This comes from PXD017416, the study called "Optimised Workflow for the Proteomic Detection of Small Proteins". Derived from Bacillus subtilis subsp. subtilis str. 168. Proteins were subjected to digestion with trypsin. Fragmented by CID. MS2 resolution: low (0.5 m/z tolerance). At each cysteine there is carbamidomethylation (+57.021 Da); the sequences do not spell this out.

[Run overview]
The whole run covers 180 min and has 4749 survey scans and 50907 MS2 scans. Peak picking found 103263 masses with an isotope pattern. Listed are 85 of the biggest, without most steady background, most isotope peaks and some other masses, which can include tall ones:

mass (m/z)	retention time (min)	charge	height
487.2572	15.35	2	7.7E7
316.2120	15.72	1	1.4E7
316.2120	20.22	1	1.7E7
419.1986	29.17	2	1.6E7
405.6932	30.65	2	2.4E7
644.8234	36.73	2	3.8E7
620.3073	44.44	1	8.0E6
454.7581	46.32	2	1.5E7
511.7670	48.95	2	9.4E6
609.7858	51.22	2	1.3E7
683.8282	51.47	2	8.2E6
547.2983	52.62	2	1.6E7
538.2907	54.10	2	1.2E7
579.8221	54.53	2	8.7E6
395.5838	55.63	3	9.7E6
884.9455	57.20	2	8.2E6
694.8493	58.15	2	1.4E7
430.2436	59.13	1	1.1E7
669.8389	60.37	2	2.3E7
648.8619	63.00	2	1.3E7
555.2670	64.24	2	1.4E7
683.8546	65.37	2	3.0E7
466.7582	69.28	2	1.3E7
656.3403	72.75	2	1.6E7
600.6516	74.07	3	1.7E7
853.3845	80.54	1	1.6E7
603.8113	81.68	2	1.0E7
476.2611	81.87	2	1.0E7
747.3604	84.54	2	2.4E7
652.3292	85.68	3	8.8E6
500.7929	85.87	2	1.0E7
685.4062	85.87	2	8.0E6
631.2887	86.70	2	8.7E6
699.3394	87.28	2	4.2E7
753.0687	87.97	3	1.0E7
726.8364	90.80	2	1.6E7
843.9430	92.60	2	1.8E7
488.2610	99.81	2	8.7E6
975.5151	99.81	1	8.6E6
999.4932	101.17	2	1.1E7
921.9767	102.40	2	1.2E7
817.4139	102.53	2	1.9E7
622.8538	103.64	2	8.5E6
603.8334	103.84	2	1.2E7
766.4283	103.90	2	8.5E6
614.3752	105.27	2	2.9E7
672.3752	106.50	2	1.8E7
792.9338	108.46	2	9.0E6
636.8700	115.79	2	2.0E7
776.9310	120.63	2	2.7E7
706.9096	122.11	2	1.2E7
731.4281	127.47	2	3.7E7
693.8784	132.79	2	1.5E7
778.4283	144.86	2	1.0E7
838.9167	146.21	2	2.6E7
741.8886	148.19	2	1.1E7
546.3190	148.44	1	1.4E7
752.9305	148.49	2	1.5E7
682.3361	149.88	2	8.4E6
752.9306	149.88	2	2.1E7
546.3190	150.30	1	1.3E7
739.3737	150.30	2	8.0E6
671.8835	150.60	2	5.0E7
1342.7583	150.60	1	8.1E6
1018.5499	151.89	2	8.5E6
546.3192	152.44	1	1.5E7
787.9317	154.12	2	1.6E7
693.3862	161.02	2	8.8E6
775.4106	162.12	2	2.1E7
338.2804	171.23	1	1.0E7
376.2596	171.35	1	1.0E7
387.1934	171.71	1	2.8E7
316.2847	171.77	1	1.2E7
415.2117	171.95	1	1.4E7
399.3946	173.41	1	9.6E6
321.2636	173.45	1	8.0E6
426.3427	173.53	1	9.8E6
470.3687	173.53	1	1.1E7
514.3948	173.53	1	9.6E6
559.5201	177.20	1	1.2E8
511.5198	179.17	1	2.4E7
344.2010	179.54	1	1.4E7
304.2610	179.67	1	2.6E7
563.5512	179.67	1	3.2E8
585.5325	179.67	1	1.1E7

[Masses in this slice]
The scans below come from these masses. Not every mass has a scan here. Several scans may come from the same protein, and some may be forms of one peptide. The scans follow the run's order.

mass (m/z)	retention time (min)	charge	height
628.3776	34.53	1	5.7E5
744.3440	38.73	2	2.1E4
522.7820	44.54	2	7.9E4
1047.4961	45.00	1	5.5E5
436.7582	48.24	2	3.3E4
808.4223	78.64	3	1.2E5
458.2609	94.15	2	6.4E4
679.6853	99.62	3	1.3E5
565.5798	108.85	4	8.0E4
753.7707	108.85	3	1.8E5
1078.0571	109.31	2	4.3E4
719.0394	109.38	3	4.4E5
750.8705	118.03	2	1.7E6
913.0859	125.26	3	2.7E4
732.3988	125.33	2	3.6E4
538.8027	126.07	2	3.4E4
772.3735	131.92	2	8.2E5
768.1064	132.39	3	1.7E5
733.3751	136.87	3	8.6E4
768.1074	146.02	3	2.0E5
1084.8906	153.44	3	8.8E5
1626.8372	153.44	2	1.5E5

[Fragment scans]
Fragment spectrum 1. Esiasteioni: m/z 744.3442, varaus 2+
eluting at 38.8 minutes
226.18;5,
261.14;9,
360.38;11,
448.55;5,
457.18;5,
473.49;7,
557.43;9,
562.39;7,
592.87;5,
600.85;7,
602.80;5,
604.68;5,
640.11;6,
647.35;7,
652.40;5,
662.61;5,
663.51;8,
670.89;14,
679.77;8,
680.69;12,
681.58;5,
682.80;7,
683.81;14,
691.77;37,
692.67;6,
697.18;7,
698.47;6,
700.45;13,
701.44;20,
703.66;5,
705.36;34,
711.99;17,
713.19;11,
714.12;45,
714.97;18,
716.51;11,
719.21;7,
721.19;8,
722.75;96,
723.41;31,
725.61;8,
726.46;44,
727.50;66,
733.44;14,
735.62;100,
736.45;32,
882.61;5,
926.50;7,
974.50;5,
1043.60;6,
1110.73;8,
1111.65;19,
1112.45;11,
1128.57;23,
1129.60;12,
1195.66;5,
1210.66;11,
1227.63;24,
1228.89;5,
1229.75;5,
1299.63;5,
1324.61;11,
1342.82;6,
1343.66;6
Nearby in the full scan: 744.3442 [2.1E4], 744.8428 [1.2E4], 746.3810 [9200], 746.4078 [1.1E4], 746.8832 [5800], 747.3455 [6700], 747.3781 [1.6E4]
Top candidate: (+43.01)-TTERMTYSDVNK, 85%
Source protein: Ribonuclease R (rnr, O32231)
Interpreted peaks: 261.14 (y2); 360.38 (y3); 562.39 (y5); 557.43 (y9(2+)); 926.50 (b7); 1128.57 (b9); 1227.63 (b10); 457.18 (y4-H2O); 1210.66 (b10-NH3); 1324.61 (b11-NH3); 735.62 (precursor-H2O(2+)); 1129.60 (b9 iso1)

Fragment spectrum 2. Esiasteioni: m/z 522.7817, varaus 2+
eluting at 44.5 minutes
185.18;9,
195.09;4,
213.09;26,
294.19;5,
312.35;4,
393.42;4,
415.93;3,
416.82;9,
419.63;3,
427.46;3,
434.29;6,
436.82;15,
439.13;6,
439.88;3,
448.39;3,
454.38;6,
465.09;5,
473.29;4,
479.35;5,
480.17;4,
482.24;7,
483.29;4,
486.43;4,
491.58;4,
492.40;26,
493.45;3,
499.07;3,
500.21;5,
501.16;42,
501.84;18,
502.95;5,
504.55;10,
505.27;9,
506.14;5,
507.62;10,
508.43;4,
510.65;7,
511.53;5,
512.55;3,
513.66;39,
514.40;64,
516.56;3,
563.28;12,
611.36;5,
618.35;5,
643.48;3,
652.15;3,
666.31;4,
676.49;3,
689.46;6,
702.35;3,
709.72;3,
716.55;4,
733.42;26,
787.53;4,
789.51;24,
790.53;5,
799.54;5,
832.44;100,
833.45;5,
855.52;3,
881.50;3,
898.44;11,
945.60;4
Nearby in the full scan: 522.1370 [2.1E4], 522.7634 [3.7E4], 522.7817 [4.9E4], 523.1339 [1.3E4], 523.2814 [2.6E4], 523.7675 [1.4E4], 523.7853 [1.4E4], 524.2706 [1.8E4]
Top candidate: VLVDDEGAVK, 90%
Source protein: Ribonuclease R (rnr, O32231)
Interpreted peaks: 618.35 (y6); 733.42 (y7); 832.44 (y8); 416.82 (y8(2+)); 945.60 (y9); 213.09 (b2); 312.35 (b3); 427.46 (b4); 799.54 (b8); 898.44 (b9); 195.09 (b2-H2O); 294.19 (b3-H2O); 185.18 (a2); 513.66 (precursor-H2O(2+)); 833.45 (y8 iso1)

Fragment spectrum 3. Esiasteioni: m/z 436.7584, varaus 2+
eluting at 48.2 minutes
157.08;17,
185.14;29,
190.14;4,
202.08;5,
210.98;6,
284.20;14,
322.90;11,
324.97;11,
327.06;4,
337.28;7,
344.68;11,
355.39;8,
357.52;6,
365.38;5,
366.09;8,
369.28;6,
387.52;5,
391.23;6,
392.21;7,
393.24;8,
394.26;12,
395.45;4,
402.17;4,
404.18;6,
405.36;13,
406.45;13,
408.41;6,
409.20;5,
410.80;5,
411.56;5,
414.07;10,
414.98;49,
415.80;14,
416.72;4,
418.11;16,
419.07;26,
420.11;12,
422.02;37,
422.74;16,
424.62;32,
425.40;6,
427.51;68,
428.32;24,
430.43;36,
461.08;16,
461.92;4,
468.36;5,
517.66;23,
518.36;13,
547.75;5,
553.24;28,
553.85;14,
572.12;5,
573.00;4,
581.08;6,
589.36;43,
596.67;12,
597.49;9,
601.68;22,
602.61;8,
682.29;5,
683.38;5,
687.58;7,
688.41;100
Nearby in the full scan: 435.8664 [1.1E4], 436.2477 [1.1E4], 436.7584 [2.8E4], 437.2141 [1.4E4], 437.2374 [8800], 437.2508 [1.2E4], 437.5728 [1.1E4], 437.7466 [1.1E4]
Top candidate: ALVALEEK, 95%
Source protein: Ribonuclease R (rnr, O32231)
Interpreted peaks: 405.36 (y3); 518.36 (y4); 589.36 (y5); 688.41 (y6); 344.68 (y6(2+)); 185.14 (b2); 284.20 (b3); 355.39 (b4); 468.36 (b5); 337.28 (b4-H2O); 157.08 (a2); 427.51 (precursor-H2O(2+))

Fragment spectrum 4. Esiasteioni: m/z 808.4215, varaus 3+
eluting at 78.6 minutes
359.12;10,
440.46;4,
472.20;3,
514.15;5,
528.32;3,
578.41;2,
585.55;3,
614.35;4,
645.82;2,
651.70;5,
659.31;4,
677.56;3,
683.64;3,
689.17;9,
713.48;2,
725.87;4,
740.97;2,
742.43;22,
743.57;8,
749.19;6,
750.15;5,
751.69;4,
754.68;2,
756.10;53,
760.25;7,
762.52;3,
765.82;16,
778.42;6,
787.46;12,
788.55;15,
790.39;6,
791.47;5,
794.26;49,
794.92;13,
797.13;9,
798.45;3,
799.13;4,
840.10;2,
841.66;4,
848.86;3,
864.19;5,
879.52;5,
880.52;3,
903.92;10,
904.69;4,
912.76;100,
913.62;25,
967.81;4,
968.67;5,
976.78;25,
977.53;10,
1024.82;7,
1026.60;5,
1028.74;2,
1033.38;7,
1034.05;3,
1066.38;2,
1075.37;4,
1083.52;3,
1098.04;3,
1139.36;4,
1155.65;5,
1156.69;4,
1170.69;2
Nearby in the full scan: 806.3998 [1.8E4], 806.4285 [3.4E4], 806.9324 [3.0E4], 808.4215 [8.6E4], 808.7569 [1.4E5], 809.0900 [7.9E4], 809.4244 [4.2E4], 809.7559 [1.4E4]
Top candidate: (+43.01)-DAEIKPMVNQVEFHPRLTQK, 80%
Source protein: Glyoxal reductase (yvgN, O32210), if the peptide is right
Interpreted peaks: 742.43 (y6); 879.52 (y7); 1026.60 (y8); 1155.65 (y9); 798.45 (y13(2+)); 864.19 (y14(2+)); 912.76 (y15(2+)); 976.78 (y16(2+)); 689.17 (y17(3+)); 756.10 (y19(3+)); 359.12 (b3); 472.20 (b4); 903.92 (y15-H2O(2+) or y15-NH3(2+)); 743.57 (y6 iso1); 880.52 (y7 iso1); 1156.69 (y9 iso1)

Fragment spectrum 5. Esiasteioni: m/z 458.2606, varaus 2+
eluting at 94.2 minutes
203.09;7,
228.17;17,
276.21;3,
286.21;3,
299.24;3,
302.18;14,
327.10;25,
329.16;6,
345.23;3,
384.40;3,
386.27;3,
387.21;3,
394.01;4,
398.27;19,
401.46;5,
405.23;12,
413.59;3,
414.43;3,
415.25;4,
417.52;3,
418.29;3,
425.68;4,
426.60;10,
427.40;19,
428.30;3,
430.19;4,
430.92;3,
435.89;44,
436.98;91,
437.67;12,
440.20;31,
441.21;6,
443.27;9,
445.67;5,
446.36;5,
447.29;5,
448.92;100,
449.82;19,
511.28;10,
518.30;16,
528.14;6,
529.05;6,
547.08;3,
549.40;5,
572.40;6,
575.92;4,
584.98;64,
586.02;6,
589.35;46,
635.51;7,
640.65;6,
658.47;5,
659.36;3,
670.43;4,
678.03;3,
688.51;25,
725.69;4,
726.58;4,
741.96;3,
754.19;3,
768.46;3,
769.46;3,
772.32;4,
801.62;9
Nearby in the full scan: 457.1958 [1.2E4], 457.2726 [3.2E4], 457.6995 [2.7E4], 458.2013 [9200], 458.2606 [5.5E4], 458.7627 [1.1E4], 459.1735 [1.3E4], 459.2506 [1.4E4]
Relative to scan 3, the neutral mass is about 43.00 Da heavier. Shared peaks include scan 3's y3, y4, y5 and y6. Moved by the same mass: scan 3's b2 to 228.17, b3 to 327.10, b4 to 398.27, b5 to 511.28.
Top candidate: (+43.01)-ALVALEEK, 85%
Source protein: Ribonuclease R (rnr, O32231)
Interpreted peaks: 276.21 (y2); 405.23 (y3); 518.30 (y4); 589.35 (y5); 688.51 (y6); 801.62 (y7); 228.17 (b2); 327.10 (b3); 398.27 (b4); 511.28 (b5); 769.46 (b7); 387.21 (y3-H2O); 670.43 (y6-H2O); 299.24 (a3); 448.92 (precursor-H2O(2+))

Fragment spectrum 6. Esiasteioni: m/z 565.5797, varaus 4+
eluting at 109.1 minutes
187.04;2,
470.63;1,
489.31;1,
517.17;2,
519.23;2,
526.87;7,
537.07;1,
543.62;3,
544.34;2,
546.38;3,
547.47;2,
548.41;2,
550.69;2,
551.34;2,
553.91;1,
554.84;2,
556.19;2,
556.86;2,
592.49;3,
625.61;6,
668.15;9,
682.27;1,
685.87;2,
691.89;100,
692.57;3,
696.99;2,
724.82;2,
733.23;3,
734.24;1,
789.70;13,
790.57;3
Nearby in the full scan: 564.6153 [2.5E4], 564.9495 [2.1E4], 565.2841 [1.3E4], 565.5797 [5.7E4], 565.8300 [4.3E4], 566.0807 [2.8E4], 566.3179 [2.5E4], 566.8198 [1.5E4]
Top candidate: SVAQVILRWDLQHGVVTIPK, 99%
Source protein: Glyoxal reductase (yvgN, O32210)
Interpreted peaks: 546.38 (y10(2+)); 517.17 (y13(3+)); 554.84 (y14(3+)); 592.49 (y15(3+)); 625.61 (y16(3+)); 668.15 (y17(3+)); 691.89 (y18(3+))

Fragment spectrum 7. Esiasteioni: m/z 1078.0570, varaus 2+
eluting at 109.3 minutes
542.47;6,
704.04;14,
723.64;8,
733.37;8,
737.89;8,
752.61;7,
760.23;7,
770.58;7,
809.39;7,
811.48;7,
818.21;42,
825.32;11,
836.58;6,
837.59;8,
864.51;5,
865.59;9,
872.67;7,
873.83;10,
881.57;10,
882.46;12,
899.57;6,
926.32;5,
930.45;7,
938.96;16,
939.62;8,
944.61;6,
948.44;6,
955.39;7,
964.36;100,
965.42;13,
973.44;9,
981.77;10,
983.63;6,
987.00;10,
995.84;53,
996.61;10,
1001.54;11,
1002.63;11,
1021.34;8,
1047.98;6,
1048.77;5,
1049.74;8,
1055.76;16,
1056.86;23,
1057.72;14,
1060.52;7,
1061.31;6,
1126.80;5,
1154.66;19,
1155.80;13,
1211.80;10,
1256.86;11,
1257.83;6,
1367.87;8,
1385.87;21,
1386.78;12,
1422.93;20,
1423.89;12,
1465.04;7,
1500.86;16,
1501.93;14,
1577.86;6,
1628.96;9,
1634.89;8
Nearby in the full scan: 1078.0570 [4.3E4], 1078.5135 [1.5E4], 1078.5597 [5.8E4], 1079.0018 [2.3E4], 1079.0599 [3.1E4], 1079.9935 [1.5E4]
Top candidate: IDALNKDERVGPNPDELLF, 99%
Source protein: Glyoxal reductase (yvgN, O32210)
Interpreted peaks: 733.37 (y6); 944.61 (y8); 1001.54 (y9); 1256.86 (y11); 1385.87 (y12); 1500.86 (y13); 1628.96 (y14); 964.36 (y17(2+)); 770.58 (b7); 899.57 (b8); 1055.76 (b9); 1154.66 (b10); 1211.80 (b11); 1422.93 (b13); 1634.89 (b15); 818.21 (b15(2+)); 995.84 (b18(2+)); 983.63 (y9-H2O); 1367.87 (y12-H2O); 752.61 (b7-H2O); 881.57 (b8-H2O); 882.46 (b8-NH3); 1126.80 (a10); 1155.80 (b10 iso1); 1257.83 (y11 iso1); 1386.78 (y12 iso1); 1423.89 (b13 iso1)

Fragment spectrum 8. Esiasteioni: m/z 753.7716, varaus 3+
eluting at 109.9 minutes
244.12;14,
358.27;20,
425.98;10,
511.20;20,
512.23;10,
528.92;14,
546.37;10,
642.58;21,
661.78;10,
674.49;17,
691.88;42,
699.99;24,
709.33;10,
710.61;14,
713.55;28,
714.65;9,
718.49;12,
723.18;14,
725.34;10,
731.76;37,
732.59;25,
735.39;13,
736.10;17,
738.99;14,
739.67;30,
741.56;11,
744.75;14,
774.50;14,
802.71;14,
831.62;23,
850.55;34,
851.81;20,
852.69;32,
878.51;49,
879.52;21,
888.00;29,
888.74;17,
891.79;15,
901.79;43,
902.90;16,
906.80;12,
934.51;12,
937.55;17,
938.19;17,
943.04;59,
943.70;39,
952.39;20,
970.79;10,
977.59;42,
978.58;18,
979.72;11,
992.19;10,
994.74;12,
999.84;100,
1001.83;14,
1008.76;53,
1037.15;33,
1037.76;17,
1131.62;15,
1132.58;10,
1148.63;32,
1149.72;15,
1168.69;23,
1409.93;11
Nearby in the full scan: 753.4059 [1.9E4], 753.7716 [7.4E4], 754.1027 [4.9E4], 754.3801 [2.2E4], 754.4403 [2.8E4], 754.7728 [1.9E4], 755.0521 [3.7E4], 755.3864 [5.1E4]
Top candidate: SVAQVILRWDLQHGVVTIPK, 99%
Source protein: Glyoxal reductase (yvgN, O32210)
Interpreted peaks: 244.12 (y2); 713.55 (y7); 850.55 (y8); 425.98 (y8(2+)); 546.37 (y10(2+)); 831.62 (y14(2+)); 888.00 (y15(2+)); 937.55 (y16(2+)); 1001.83 (y17(2+)); 1037.15 (y18(2+)); 691.88 (y18(3+)); 1168.69 (b10); 1409.93 (b12); 802.71 (b14(2+)); 901.79 (b16(2+)); 952.39 (b17(2+)); 1008.76 (b18(2+)); 943.04 (b17-H2O(2+)); 999.84 (b18-H2O(2+)); 358.27 (a4); 714.65 (y7 iso1)

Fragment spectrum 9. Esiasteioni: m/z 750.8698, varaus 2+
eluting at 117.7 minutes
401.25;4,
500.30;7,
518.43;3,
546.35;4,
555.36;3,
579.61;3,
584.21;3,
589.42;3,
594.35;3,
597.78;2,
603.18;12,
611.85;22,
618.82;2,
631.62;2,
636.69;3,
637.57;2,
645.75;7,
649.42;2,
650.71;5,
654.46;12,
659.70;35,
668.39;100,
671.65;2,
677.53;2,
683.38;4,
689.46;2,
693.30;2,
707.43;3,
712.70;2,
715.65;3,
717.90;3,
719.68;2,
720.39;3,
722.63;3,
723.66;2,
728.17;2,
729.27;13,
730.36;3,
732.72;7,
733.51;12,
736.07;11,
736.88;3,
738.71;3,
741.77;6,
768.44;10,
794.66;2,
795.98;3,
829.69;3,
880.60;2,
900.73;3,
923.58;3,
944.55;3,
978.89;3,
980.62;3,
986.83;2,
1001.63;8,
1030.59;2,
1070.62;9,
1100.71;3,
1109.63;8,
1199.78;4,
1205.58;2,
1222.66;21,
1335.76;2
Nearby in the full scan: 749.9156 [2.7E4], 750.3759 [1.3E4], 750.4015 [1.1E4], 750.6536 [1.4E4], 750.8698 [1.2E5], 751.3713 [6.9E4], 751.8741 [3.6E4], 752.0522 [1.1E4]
Compared with scan 7, this peptide measures about 654.37 Da lighter. Shared peaks include scan 7's y6, y8 and y9. Shifted by that mass, divided by the ion's charge: scan 7's b9 to 401.25 (b3 here), b10 to 500.30 (b4 here), b13 to 768.44 (b7 here), b15 to 980.62 (b9 here), b18(2+) to 668.39 (b12(2+) here).
Top candidate: DERVGPNPDELLF, 99%
Source protein: Glyoxal reductase (yvgN, O32210)
Interpreted peaks: 733.51 (y6); 944.55 (y8); 1001.63 (y9); 1100.71 (y10); 401.25 (b3); 500.30 (b4); 654.46 (b6); 768.44 (b7); 980.62 (b9); 1109.63 (b10); 1222.66 (b11); 611.85 (b11(2+)); 1335.76 (b12); 668.39 (b12(2+)); 1205.58 (b11-NH3); 659.70 (b12-H2O(2+))

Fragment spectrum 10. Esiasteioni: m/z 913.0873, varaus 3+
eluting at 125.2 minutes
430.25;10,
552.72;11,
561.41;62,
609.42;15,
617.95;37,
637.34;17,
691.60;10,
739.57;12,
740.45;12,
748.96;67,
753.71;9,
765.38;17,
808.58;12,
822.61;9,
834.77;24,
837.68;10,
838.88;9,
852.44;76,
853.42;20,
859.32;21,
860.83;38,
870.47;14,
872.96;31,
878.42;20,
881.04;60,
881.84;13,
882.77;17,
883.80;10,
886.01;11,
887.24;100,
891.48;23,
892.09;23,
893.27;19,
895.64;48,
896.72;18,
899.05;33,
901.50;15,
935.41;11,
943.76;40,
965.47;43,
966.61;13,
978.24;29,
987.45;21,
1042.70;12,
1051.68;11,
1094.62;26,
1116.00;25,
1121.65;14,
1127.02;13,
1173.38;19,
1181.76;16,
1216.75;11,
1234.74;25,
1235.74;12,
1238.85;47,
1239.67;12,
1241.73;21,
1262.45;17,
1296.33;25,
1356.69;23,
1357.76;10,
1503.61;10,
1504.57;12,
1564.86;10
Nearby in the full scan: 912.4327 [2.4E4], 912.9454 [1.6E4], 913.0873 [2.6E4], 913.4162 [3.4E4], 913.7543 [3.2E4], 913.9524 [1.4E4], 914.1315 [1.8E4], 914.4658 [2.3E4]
Top candidate: (+43.01)-EHRIIENADIFDFELSQEDMDK, 40%
Source protein: Glyoxal reductase (yvgN, O32210), if the peptide is right
Interpreted peaks: 637.34 (y5); 765.38 (y6); 852.44 (y7); 965.47 (y8); 1094.62 (y9); 1241.73 (y10); 1356.69 (y11); 1503.61 (y12); 1121.65 (b9); 1234.74 (b10); 617.95 (b10(2+)); 691.60 (b11(2+)); 748.96 (b12(2+)); 822.61 (b13(2+)); 887.24 (b14(2+)); 943.76 (b15(2+)); 1173.38 (b19(2+)); 1238.85 (b20(2+)); 1296.33 (b21(2+)); 1216.75 (b10-H2O); 978.24 (b16-H2O(2+)); 561.41 (b9(2+) or b4-H2O); 853.42 (y7 iso1); 966.61 (y8 iso1); 1235.74 (b10 iso1); 1357.76 (y11 iso1); 1504.57 (y12 iso1)

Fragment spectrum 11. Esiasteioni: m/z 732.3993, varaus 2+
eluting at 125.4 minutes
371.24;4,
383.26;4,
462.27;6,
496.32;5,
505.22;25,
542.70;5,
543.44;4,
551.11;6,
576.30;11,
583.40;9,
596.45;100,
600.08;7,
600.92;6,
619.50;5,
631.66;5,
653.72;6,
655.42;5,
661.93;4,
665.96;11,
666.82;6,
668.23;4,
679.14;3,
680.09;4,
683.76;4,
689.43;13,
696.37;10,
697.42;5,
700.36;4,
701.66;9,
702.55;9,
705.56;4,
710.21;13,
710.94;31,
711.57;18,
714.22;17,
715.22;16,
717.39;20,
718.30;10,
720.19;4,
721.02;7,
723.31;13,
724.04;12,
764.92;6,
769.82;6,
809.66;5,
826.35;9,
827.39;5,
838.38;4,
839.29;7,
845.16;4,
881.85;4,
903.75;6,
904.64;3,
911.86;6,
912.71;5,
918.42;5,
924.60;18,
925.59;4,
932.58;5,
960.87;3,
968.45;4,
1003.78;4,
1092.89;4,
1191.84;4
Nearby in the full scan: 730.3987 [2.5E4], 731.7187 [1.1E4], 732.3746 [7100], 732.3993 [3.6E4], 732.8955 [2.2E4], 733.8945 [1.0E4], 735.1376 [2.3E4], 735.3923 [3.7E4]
Top candidate: (+43.01)-NDPGIDILSVIHK, 90%
Source protein: Ribonuclease R (rnr, O32231)
Interpreted peaks: 496.32 (y4); 583.40 (y5); 696.37 (y6); 809.66 (y7); 924.60 (y8); 1191.84 (y11); 596.45 (y11(2+)); 655.42 (b6); 968.45 (b9); 723.31 (precursor-H2O(2+)); 697.42 (y6 iso1); 925.59 (y8 iso1)

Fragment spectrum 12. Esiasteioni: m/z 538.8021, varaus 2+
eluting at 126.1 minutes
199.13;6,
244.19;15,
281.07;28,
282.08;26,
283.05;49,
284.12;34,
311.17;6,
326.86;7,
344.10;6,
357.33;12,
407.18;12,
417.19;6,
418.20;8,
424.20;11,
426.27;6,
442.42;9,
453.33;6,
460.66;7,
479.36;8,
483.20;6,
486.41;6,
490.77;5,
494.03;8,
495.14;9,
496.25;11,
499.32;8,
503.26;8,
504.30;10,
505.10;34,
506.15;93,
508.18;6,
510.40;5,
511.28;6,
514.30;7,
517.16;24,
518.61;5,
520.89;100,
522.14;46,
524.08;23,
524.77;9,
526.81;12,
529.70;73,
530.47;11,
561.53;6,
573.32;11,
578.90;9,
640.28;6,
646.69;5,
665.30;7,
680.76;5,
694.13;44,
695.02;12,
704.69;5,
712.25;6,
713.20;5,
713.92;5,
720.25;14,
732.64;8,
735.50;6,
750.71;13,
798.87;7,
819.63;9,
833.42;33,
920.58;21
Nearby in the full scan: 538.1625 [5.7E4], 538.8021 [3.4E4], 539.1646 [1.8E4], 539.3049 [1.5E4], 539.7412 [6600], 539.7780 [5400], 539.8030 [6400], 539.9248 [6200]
Top candidate: (+43.01)-ITSDIFIPK, 90%
Source protein: Ribonuclease R (rnr, O32231)
Interpreted peaks: 244.19 (y2); 357.33 (y3); 504.30 (y4); 819.63 (y7); 920.58 (y8); 573.32 (b5); 720.25 (b6); 833.42 (b7); 529.70 (precursor-H2O(2+))

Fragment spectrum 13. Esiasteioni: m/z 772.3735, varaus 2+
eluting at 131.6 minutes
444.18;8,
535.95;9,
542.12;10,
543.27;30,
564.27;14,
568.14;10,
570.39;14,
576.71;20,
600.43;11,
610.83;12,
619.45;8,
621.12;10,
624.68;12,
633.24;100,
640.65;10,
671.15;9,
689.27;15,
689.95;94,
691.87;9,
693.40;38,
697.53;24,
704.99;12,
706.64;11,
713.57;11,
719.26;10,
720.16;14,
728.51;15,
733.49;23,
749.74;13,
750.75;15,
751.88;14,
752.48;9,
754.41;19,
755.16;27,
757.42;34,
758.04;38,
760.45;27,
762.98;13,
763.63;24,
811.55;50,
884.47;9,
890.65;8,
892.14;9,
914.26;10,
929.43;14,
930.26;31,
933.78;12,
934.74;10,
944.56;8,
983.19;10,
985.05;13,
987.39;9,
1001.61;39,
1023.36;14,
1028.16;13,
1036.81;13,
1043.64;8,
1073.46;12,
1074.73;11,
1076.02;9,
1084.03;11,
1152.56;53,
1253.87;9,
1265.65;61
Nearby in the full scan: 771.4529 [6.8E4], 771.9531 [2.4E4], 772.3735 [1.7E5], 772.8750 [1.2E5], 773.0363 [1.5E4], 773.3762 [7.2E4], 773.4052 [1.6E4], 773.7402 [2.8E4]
Against scan 9, the neutral mass is about 43.01 Da heavier. The peaks in common include that scan's y6, y8 and y9. Shifted by that mass: that scan's b3 to 444.18, b4 to 543.27, b6 to 697.53, b7 to 811.55, b10 to 1152.56.
Top candidate: (+43.01)-DERVGPNPDELLF, 80%
Source protein: Glyoxal reductase (yvgN, O32210), if the peptide is right
Interpreted peaks: 733.49 (y6); 944.56 (y8); 1001.61 (y9); 693.40 (y12(2+)); 444.18 (b3); 543.27 (b4); 600.43 (b5); 697.53 (b6); 811.55 (b7); 1152.56 (b10); 1265.65 (b11); 689.95 (b12(2+)); 890.65 (b8-H2O); 763.63 (precursor-H2O(2+))

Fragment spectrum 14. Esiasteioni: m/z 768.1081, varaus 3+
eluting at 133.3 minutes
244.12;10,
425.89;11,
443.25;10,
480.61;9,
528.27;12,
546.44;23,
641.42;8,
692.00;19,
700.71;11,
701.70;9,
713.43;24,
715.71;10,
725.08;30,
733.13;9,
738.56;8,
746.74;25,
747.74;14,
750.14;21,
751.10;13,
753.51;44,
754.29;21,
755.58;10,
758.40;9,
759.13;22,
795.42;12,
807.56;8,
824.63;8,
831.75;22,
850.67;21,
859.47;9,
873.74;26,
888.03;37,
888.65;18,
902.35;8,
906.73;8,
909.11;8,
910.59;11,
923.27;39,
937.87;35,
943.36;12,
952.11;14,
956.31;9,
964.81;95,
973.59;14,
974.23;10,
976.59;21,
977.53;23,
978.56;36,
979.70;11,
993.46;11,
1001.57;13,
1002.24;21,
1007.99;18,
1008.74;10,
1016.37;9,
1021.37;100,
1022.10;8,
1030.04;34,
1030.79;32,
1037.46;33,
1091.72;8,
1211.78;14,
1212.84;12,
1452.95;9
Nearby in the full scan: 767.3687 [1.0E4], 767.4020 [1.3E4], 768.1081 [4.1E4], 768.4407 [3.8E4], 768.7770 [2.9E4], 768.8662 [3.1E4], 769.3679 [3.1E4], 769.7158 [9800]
Relative to scan 8, this peptide measures about 43.01 Da heavier. Recurring here: scan 8's y8(2+), y10(2+), y14(2+), y15(2+), y16(2+), y17(2+), y18(2+) and y18(3+). Shifted by that mass, divided by the ion's charge: scan 8's b10 to 1211.78, b12 to 1452.95, b16(2+) to 923.27, b17(2+) to 973.59, b18(2+) to 1030.04.
Top candidate: (+43.01)-SVAQVILRWDLQHGVVTIPK, 80%
Source protein: Glyoxal reductase (yvgN, O32210), if the peptide is right
Interpreted peaks: 244.12 (y2); 713.43 (y7); 850.67 (y8); 425.89 (y8(2+)); 978.56 (y9); 1091.72 (y10); 546.44 (y10(2+)); 831.75 (y14(2+)); 888.03 (y15(2+)); 937.87 (y16(2+)); 1001.57 (y17(2+)); 1037.46 (y18(2+)); 692.00 (y18(3+)); 725.08 (y19(3+)); 528.27 (b5); 641.42 (b6); 910.59 (b8); 1211.78 (b10); 1452.95 (b12); 795.42 (b13(2+)); 873.74 (b15(2+)); 923.27 (b16(2+)); 973.59 (b17(2+)); 1030.04 (b18(2+)); 964.81 (b17-H2O(2+)); 979.70 (y9 iso1); 1212.84 (b10 iso1)

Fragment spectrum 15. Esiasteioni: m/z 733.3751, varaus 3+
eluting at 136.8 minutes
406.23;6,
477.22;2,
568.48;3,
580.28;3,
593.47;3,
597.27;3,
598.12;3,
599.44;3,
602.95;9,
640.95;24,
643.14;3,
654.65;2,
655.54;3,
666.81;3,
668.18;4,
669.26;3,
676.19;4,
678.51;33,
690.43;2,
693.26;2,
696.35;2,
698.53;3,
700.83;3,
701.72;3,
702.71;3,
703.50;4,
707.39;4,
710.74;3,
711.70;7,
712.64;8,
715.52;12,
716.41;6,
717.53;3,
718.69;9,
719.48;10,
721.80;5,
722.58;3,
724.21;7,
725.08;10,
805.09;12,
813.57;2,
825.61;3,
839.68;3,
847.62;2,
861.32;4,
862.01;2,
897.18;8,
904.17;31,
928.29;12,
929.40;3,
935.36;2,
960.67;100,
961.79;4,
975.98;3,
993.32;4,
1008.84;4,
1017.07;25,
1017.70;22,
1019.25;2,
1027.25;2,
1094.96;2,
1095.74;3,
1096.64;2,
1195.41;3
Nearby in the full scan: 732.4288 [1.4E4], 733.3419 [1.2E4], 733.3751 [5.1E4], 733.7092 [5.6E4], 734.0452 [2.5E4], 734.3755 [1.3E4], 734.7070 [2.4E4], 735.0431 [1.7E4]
Top candidate: (+43.01)-IDALNKDERVGPNPDELLF, 80%
Source protein: Glyoxal reductase (yvgN, O32210), if the peptide is right
Interpreted peaks: 928.29 (y16(2+)); 599.44 (b10(2+)); 904.17 (b16(2+)); 602.95 (b16(3+)); 960.67 (b17(2+)); 640.95 (b17(3+)); 1017.07 (b18(2+)); 678.51 (b18(3+)); 715.52 (y6-H2O); 716.41 (y6-H2O iso1)

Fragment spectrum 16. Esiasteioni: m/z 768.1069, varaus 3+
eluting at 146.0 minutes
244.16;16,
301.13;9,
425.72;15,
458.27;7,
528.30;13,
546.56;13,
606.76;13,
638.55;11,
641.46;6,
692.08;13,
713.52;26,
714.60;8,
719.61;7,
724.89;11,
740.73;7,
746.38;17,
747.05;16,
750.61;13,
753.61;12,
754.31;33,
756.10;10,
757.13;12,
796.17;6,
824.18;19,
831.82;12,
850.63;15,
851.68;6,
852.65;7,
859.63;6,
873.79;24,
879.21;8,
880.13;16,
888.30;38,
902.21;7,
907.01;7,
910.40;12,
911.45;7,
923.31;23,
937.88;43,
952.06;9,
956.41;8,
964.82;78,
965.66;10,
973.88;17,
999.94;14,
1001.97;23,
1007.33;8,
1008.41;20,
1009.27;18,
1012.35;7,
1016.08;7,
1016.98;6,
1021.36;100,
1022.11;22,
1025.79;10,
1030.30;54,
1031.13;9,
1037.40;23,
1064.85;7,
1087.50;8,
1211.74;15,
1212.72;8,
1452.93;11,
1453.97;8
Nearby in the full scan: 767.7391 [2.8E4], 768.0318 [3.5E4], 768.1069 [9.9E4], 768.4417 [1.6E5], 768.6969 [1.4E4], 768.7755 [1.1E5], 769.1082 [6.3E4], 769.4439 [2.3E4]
Relative to scan 8, the neutral mass is about 43.01 Da heavier. Recurring here: scan 8's y8, y10(2+), y14(2+), y15(2+), y16(2+), y17(2+), y18(2+) and y18(3+). Shifted by that mass, divided by the ion's charge: scan 8's b10 to 1211.74, b12 to 1452.93, b14(2+) to 824.18, b16(2+) to 923.31, b17(2+) to 973.88.
Top candidate: (+43.01)-SVAQVILRWDLQHGVVTIPK, 85%
Source protein: Glyoxal reductase (yvgN, O32210)
Interpreted peaks: 244.16 (y2); 458.27 (y4); 713.52 (y7); 850.63 (y8); 546.56 (y10(2+)); 831.82 (y14(2+)); 888.30 (y15(2+)); 937.88 (y16(2+)); 1001.97 (y17(2+)); 1037.40 (y18(2+)); 692.08 (y18(3+)); 724.89 (y19(3+)); 301.13 (b3); 528.30 (b5); 641.46 (b6); 754.31 (b7); 1211.74 (b10); 606.76 (b10(2+)); 1452.93 (b12); 824.18 (b14(2+)); 873.79 (b15(2+)); 923.31 (b16(2+)); 973.88 (b17(2+)); 1030.30 (b18(2+)); 638.55 (y6-H2O); 879.21 (y15-H2O(2+)); 964.82 (b17-H2O(2+)); 1021.36 (b18-H2O(2+)); 714.60 (y7 iso1); 851.68 (y8 iso1); 1212.72 (b10 iso1); 1453.97 (b12 iso1)

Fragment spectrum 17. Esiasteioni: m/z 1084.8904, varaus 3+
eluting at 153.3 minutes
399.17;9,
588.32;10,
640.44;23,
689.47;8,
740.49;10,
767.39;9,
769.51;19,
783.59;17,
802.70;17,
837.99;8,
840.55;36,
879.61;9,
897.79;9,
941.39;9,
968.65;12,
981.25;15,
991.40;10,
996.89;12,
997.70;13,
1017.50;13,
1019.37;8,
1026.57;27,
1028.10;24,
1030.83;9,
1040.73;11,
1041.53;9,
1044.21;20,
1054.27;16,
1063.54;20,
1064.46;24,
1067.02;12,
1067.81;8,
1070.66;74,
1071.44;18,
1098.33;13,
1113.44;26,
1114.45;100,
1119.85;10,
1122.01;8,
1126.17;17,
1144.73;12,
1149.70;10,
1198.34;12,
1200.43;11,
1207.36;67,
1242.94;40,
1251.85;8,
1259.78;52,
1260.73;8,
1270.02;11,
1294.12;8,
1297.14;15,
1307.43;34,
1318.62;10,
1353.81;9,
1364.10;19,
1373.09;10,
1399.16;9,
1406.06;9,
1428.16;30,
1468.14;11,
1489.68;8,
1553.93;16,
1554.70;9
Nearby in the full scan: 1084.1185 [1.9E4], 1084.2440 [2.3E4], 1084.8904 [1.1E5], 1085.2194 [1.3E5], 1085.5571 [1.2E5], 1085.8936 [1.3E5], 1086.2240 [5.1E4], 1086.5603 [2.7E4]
Top candidate: (+43.01)-GQGIQLEAWSPLMQGQLLDNEVLTQIAEK, 85%
Source protein: Glyoxal reductase (yvgN, O32210)
Interpreted peaks: 588.32 (y5); 689.47 (y6); 802.70 (y7); 1030.83 (y9); 1144.73 (y10); 1259.78 (y11); 1070.66 (y19(2+)); 1114.45 (y20(2+)); 1207.36 (y21(2+)); 1242.94 (y22(2+)); 1307.43 (y23(2+)); 1364.10 (y24(2+)); 1428.16 (y25(2+)); 399.17 (b4); 640.44 (b6); 769.51 (b7); 840.55 (b8); 1026.57 (b9); 941.39 (b17(2+)); 997.70 (b18(2+)); 1489.68 (b27(2+)); 1553.93 (b28(2+)); 1198.34 (y21-H2O(2+)); 1260.73 (y11 iso1)

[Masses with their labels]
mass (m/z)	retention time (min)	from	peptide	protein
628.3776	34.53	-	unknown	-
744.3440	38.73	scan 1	(+43.01)-TTERMTYSDVNK	rnr
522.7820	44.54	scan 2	VLVDDEGAVK	rnr
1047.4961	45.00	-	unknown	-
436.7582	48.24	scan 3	ALVALEEK	rnr
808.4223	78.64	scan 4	(+43.01)-DAEIKPMVNQVEFHPRLTQK (uncertain)	yvgN, if the peptide is right
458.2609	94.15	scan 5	(+43.01)-ALVALEEK	rnr
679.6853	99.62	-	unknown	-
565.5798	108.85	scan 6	SVAQVILRWDLQHGVVTIPK	yvgN
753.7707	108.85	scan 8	SVAQVILRWDLQHGVVTIPK	yvgN
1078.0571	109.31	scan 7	IDALNKDERVGPNPDELLF	yvgN
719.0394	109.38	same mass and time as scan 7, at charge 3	IDALNKDERVGPNPDELLF	yvgN
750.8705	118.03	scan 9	DERVGPNPDELLF	yvgN
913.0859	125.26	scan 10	(+43.01)-EHRIIENADIFDFELSQEDMDK (only a guess)	yvgN, if the peptide is right
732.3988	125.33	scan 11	(+43.01)-NDPGIDILSVIHK	rnr
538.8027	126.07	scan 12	(+43.01)-ITSDIFIPK	rnr
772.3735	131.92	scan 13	(+43.01)-DERVGPNPDELLF (uncertain)	yvgN, if the peptide is right
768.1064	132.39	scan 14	(+43.01)-SVAQVILRWDLQHGVVTIPK (uncertain)	yvgN, if the peptide is right
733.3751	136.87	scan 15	(+43.01)-IDALNKDERVGPNPDELLF (uncertain)	yvgN, if the peptide is right
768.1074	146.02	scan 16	(+43.01)-SVAQVILRWDLQHGVVTIPK	yvgN
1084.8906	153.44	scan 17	(+43.01)-GQGIQLEAWSPLMQGQLLDNEVLTQIAEK	yvgN
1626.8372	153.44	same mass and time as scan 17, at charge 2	(+43.01)-GQGIQLEAWSPLMQGQLLDNEVLTQIAEK	yvgN

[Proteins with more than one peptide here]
- Scans 1, 2, 3, 5, 11 and 12: 5 peptides of Ribonuclease R (rnr, O32231). These scans cover residues 45-52, 160-168, 206-218, 365-376 and 425-434 of its 779 residues.
- Scans 6, 7, 8, 9, 16 and 17: 4 peptides of Glyoxal reductase (yvgN, O32210). These scans cover residues 181-209, 213-232 and 258-276 of its 276 residues. Scans 4, 10, 13, 14 and 15 may belong here too.